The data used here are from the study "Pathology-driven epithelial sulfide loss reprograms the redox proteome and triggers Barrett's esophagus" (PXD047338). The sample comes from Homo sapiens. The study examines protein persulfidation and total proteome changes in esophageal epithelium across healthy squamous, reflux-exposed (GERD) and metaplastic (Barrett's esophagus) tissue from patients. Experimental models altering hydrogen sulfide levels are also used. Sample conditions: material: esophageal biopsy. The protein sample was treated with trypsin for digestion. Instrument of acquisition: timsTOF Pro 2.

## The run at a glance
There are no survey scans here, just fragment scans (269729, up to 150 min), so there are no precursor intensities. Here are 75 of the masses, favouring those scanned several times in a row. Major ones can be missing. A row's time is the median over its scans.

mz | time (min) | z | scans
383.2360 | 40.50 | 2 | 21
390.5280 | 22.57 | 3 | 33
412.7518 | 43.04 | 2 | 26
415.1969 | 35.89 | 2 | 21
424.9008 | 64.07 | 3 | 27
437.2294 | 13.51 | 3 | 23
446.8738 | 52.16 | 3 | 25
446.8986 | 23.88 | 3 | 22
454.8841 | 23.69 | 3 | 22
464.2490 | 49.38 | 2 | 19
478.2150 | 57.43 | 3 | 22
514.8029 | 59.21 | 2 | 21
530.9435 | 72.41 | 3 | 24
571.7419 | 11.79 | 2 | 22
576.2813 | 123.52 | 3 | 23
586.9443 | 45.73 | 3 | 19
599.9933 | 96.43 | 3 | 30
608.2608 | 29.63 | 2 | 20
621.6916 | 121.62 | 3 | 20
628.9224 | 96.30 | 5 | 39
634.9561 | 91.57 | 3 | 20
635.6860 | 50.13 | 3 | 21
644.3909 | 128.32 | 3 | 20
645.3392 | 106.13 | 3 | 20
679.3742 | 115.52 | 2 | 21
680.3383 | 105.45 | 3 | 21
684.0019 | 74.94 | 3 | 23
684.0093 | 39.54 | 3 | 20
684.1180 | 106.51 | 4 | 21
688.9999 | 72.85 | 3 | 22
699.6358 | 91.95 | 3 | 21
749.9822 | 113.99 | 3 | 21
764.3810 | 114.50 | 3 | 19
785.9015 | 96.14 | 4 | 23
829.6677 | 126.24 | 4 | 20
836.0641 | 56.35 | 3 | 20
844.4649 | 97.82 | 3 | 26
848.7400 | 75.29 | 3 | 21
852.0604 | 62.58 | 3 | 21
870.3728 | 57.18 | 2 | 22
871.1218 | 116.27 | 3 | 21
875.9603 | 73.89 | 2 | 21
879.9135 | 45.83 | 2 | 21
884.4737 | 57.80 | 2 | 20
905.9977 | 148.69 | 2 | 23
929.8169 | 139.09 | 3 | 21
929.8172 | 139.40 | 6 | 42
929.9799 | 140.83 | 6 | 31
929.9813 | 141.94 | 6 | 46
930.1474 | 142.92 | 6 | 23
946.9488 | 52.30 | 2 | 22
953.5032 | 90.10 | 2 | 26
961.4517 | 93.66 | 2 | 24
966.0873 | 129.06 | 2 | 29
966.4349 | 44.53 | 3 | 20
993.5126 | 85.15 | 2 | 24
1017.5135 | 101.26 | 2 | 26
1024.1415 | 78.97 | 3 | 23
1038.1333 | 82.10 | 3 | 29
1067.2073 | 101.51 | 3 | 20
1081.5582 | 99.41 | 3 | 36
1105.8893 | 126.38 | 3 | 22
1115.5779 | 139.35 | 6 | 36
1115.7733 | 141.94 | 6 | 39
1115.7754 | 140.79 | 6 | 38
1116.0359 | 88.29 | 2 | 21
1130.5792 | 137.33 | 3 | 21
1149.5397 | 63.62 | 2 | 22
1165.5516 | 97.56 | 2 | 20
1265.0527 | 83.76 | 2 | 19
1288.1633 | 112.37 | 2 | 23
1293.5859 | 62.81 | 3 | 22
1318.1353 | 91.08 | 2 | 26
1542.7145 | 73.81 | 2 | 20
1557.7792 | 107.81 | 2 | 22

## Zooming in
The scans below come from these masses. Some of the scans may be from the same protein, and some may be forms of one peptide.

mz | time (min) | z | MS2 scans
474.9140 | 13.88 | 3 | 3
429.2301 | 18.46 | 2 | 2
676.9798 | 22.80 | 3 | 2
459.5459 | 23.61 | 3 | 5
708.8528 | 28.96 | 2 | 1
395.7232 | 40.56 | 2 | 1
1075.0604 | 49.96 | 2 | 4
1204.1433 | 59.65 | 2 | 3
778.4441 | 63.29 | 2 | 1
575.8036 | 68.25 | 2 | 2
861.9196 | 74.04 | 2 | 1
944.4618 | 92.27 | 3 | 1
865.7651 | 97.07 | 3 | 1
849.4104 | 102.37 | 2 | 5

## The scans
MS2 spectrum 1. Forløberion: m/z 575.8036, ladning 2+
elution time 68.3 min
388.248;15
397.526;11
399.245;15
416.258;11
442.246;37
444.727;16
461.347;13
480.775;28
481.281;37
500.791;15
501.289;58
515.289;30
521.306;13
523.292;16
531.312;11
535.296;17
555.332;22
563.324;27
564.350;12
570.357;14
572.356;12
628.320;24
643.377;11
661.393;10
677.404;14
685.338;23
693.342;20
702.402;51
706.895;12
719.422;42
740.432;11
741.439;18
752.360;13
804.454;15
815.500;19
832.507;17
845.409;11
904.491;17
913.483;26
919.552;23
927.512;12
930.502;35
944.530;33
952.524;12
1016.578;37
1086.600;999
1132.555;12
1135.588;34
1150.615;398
Peptide: [Acetyl]-M[Oxidation]ELFLAGRR 90%
Assigned peaks: 572.356 is y5 | 719.422 is y6 +F | 832.507 is y7 +L | 481.281 is y8^2 +E | 442.246 is y4-17 | 555.332 is y5-17 | 702.402 is y6-17 | 944.530 is y8-17

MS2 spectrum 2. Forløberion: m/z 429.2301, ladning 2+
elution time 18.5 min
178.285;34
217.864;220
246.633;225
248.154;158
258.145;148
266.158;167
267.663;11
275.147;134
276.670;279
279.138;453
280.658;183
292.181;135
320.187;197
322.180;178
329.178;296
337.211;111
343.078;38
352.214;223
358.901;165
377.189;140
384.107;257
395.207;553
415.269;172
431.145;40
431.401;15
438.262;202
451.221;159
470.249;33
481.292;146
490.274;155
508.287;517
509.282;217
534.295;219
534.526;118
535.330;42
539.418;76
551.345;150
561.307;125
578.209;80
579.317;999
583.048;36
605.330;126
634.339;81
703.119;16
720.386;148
Peptide: HKELAPY 95%
Assigned peaks: 279.138 is y2 +PY | 720.386 is y6 | 266.158 is b2 +HK | 395.207 is b3 +E | 508.287 is b4 +L | 579.317 is b5 +A | 248.154 is b2-18 | 377.189 is b3-18 | 490.274 is b4-18 | 561.307 is b5-18 | 258.145 is int. KE

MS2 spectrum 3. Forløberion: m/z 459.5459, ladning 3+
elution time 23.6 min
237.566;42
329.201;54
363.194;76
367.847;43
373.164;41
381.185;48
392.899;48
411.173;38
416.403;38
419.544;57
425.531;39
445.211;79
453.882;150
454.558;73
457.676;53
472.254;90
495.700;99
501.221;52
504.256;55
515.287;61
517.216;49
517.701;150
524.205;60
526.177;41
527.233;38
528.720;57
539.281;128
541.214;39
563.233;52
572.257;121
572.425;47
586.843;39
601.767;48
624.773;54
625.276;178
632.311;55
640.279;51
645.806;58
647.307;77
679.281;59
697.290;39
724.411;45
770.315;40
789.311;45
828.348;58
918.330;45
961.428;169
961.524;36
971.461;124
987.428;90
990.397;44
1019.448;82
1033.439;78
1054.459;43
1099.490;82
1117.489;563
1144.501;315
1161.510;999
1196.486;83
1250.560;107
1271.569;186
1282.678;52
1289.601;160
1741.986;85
Peptide: KSQDM[Oxidation]HDERSK 70%
Assigned peaks: 1033.439 is y8 | 517.216 is y8^2 | 1161.510 is y9 +Q | 624.773 is y10^2 +S | 572.257 is b9^2 | 1144.501 is y9-17 | 563.233 is b9-18^2 | 453.882 is p-17^3

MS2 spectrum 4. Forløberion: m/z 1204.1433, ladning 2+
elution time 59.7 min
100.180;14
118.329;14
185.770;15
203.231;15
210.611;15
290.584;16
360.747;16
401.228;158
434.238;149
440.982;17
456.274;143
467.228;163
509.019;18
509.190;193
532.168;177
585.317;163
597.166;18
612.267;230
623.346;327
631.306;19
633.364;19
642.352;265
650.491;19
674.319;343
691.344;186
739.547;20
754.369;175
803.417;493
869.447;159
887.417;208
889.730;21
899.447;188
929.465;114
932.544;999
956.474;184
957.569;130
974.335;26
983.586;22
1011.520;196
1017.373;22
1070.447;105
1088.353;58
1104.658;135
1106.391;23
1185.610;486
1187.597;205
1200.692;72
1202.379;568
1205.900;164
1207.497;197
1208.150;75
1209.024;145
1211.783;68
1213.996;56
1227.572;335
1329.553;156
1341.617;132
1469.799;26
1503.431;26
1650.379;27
Peptide: unidentified

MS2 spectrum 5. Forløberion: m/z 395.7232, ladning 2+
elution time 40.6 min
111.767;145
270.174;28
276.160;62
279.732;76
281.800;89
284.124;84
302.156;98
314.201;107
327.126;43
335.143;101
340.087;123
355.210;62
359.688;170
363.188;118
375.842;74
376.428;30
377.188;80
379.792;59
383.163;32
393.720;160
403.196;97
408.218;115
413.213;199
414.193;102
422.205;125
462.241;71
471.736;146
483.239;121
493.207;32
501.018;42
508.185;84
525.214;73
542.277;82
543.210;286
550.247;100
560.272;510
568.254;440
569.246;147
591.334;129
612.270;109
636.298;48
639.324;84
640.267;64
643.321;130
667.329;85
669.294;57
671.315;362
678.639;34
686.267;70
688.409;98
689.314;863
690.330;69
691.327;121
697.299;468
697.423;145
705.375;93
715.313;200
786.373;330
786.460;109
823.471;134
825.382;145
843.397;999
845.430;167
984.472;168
Peptide: unknown

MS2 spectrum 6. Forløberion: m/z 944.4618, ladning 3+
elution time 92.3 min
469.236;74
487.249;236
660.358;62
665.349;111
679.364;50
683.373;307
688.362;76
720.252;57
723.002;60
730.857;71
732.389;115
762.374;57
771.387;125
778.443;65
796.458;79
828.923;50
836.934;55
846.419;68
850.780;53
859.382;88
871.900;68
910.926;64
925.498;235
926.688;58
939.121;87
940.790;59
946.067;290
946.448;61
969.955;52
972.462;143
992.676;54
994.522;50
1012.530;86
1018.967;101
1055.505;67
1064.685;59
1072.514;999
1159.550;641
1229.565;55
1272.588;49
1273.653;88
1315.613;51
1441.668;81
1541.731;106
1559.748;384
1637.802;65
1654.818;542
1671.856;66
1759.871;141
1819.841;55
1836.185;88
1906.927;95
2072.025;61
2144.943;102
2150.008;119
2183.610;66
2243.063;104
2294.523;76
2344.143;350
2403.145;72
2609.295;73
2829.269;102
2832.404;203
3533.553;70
Peptide: SLGTGAPVIESPYGETISPEDAPESISK 90%
Assigned peaks: 660.358 is y6 | 846.419 is y8 +DA | 1072.514 is y10 +PE | 1159.550 is y11 +S | 1819.841 is y17 | 487.249 is b6 | 683.373 is b8 +PV | 796.458 is b9 +I | 925.498 is b10 +E | 1012.530 is b11 +S | 1559.748 is b16 | 1759.871 is b18 +IS | 1055.505 is y10-17 | 469.236 is b6-18 | 665.349 is b8-18 | 778.443 is b9-18 | 994.522 is b11-18 | 1541.731 is b16-18 | 1654.818 is b17-18

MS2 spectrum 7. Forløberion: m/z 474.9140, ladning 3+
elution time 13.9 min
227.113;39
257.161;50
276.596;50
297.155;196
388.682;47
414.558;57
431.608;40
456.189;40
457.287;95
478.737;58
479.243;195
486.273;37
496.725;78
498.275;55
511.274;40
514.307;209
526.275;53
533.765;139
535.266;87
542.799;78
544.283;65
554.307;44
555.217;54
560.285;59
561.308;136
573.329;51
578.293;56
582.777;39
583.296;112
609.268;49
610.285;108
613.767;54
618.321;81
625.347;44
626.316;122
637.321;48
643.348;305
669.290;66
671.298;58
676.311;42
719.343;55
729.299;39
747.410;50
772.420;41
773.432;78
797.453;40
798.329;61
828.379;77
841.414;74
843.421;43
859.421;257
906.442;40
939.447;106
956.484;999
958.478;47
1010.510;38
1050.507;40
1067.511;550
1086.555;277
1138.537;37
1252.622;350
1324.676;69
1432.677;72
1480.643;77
Peptide: VAPAQPSEEGPGRK 99%
Assigned peaks: 457.287 is y4 | 514.307 is y5 +G | 643.348 is y6 +E | 859.421 is y8 +SE | 956.484 is y9 +P | 478.737 is y9^2 | 578.293 is y11^2 +AQ | 1252.622 is y12 +P | 625.347 is y6-18 | 626.316 is y6-17 | 841.414 is y8-18 | 939.447 is y9-17 | 1067.511 is y10-17 | 533.765 is y10-18^2 | 1138.537 is y11-17 | 297.155 is int. PAQ

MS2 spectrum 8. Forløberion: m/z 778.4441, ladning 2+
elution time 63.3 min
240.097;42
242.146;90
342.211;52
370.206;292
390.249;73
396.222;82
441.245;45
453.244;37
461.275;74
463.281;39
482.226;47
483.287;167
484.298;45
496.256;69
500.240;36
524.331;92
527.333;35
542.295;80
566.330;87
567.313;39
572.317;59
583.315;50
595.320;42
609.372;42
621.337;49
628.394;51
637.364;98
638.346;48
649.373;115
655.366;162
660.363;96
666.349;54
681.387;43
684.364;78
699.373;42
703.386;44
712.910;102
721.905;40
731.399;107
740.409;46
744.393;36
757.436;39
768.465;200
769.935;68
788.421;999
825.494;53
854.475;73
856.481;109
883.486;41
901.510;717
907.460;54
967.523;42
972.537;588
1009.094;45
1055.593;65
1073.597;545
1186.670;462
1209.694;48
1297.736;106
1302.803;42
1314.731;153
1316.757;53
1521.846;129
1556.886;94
Peptide: IQQLTALGAAQATAKA 99%
Assigned peaks: 461.275 is y5 | 660.363 is y7 +AQ | 731.399 is y8 +A | 788.421 is y9 +G | 901.510 is y10 +L | 972.537 is y11 +A | 1073.597 is y12 +T | 1186.670 is y13 +L | 1314.731 is y14 +Q | 721.905 is y15^2 +Q | 242.146 is b2 +IQ | 370.206 is b3 +Q | 483.287 is b4 +L | 655.366 is b6 +TA | 768.465 is b7 +L | 825.494 is b8 +G | 883.486 is y10-18 | 1055.593 is y12-18 | 1297.736 is y14-17 | 712.910 is y15-18^2 | 566.330 is b5-18 | 567.313 is b5-17 | 637.364 is b6-18 | 638.346 is b6-17 | 342.211 is a3 | 769.935 is p-17^2

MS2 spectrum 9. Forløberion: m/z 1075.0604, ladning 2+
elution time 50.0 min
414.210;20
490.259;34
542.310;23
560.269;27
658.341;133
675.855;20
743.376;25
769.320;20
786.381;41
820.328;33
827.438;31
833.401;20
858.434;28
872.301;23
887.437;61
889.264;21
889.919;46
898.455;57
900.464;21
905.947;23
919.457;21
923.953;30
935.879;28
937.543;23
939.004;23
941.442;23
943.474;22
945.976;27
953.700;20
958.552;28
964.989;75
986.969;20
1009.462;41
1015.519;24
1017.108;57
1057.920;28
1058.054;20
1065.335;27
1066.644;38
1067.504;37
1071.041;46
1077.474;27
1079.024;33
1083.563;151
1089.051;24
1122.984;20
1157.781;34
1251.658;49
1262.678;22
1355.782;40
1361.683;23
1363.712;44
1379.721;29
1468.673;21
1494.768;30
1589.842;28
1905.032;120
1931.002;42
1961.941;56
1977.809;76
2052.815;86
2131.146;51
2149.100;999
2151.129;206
Peptide: TATGTQPLQPAPVTQPPKEST 90%
Assigned peaks: 658.341 is y6 | 887.437 is y8 +TQ | 1083.563 is y10 +PV | 1251.658 is y12 +PA | 1379.721 is y13 +Q | 1589.842 is y15 +PL | 560.269 is b6 | 898.455 is b9 +PLQ | 1262.678 is b13 | 1363.712 is b14 +T | 1015.519 is b20^2 | 1361.683 is y13-18 | 2149.100 is p

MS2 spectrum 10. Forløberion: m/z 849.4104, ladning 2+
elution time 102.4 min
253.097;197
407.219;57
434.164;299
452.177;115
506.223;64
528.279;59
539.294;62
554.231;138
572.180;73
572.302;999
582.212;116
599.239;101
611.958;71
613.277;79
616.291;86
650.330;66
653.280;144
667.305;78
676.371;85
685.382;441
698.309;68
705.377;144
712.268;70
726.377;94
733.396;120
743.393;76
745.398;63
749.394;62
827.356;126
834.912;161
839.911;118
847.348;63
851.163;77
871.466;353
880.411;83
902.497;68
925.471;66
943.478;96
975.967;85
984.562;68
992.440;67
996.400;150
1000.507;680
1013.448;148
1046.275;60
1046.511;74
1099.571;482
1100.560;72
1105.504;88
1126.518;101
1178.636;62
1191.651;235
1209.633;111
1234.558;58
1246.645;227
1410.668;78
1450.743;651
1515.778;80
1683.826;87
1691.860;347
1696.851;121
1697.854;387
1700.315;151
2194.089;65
Peptide: EGPWEVGGRSEHVMK 60%
Assigned peaks: 943.478 is y8 | 1000.507 is y9 +G | 1099.571 is y10 +V | 599.239 is b5 | 698.309 is b6 +V | 925.471 is y8-18

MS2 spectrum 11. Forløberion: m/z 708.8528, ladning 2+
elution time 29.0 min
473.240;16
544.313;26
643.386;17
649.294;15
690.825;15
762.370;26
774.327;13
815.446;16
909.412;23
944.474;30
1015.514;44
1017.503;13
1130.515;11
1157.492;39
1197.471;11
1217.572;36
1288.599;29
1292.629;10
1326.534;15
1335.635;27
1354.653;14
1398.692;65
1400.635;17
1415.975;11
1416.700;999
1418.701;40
Peptide: KASDAEGDVAALNR 90%
Assigned peaks: 544.313 is y5 | 643.386 is y6 +V | 815.446 is y8 +GD | 944.474 is y9 +E | 1015.514 is y10 +A | 1217.572 is y12 +SD | 1288.599 is y13 +A | 473.240 is b5 | 774.327 is b8 +EGD | 1416.700 is p

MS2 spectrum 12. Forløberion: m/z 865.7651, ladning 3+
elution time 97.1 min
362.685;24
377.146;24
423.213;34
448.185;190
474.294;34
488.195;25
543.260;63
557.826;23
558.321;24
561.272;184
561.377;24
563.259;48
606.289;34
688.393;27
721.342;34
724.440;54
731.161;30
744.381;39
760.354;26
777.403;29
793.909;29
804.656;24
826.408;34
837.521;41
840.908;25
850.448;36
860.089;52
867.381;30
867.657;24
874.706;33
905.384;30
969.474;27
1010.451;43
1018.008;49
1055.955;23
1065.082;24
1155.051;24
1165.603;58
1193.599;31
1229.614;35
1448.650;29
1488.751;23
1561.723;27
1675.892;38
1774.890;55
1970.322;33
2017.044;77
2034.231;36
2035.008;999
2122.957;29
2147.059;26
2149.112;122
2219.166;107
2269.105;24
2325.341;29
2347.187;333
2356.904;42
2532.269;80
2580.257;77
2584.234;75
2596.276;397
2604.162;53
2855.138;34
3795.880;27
Peptide: TM[Oxidation]QALPYSTVGNSNNYLHLSVLR as its M+1 isotope 90%
Assigned peaks: 474.294 is y4 | 724.440 is y6 +HL | 837.521 is y7 +L | 557.826 is y9^2 +NY | 377.146 is b3 +TM[Oxidation]Q | 448.185 is b4 +A | 561.272 is b5 +L | 2017.044 is y18-17 | 543.260 is b5-18

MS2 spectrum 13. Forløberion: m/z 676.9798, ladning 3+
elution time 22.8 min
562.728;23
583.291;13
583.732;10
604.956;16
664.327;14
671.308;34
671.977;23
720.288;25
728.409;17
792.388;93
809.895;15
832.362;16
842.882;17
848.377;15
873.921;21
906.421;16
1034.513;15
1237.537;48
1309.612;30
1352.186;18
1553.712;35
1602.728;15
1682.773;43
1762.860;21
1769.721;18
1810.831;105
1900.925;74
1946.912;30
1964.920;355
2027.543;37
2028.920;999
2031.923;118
Peptide: AMKDEEKM[Dioxidation]ELQEM[Oxidation]QLK 15% or AM[Dioxidation]KDEEKMELQEM[Oxidation]QLK 10% or AM[Dioxidation]KDEEKMEIQEM[Oxidation]QLK 10%
Assigned peaks (best match): 664.327 is y5 | 792.388 is y6 +Q | 1034.513 is y8 +EL | 562.728 is b9^2 | 1237.537 is b10 +L | 1769.721 is b14 | 671.308 is p-17^3 | 2028.920 is p

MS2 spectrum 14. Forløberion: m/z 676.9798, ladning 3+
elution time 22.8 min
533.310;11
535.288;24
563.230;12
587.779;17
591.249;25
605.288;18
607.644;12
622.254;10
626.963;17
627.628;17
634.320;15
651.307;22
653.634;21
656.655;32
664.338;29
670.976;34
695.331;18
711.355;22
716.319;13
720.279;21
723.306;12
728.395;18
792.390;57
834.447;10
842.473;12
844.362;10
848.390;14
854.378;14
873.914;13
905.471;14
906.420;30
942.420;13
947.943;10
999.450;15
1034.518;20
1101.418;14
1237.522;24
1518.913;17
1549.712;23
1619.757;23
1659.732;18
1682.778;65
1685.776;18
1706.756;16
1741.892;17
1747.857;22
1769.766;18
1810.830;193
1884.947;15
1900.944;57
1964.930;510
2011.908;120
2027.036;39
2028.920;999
Peptide: AMKDEEKM[Dioxidation]ELQEM[Oxidation]QLK 35%
Assigned peaks: 535.288 is y4 | 664.338 is y5 +E | 792.390 is y6 +Q | 905.471 is y7 +L | 1034.518 is y8 +E | 1237.522 is b10 | 1769.766 is b14 | 728.395 is y6-64 | 670.976 is p-18^3 | 2028.920 is p

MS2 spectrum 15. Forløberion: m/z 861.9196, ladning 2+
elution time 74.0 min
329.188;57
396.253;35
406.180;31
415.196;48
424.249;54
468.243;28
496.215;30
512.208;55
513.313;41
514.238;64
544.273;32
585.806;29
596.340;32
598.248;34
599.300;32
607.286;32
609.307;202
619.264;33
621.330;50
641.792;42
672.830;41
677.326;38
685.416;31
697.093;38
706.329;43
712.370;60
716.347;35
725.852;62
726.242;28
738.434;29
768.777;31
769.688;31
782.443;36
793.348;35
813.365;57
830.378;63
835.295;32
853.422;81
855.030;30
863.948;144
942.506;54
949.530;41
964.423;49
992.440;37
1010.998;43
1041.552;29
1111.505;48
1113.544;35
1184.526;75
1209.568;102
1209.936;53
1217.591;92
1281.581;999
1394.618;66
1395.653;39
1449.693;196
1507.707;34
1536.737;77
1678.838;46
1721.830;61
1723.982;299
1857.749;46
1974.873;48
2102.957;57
Peptide: AVASLPPEQM[Dioxidation]FELMK 15% or AVASLPPEQMFELM[Dioxidation]K 5%
Assigned peaks (best match): 830.378 is y6 | 1184.526 is y9 +PEQ | 1281.581 is y10 +P | 329.188 is b4 | 813.365 is y6-17 | 424.249 is b5-18 | 853.422 is p-17^2

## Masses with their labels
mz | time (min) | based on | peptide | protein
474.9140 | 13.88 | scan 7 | VAPAQPSEEGPGRK | EIF4B
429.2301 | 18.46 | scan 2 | HKELAPY | RPS19
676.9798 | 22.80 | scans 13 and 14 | AMKDEEKM[Dioxidation]ELQEM[Oxidation]QLK (only a guess) | TPM4 (or a close relative), if the peptide is right
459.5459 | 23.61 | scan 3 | KSQDM[Oxidation]HDERSK (uncertain) | RABGAP1L, if the peptide is right
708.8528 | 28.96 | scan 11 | KASDAEGDVAALNR | a variant or close relative of TPM4
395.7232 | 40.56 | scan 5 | unknown | -
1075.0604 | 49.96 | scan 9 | TATGTQPLQPAPVTQPPKEST | RABGAP1L (or a close relative)
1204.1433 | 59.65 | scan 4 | unknown | -
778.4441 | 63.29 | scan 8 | IQQLTALGAAQATAKA | PFDN5
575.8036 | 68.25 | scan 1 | [Acetyl]-M[Oxidation]ELFLAGRR | DCXR
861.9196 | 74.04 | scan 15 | AVASLPPEQM[Dioxidation]FELMK (only a guess) | CSTF2 (or a close relative), if the peptide is right
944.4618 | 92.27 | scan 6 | SLGTGAPVIESPYGETISPEDAPESISK | CSTF2
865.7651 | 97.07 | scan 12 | TM[Oxidation]QALPYSTVGNSNNYLHLSVLR as its M+1 isotope | C3
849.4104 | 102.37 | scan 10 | EGPWEVGGRSEHVMK (uncertain) | JCAD, if the peptide is right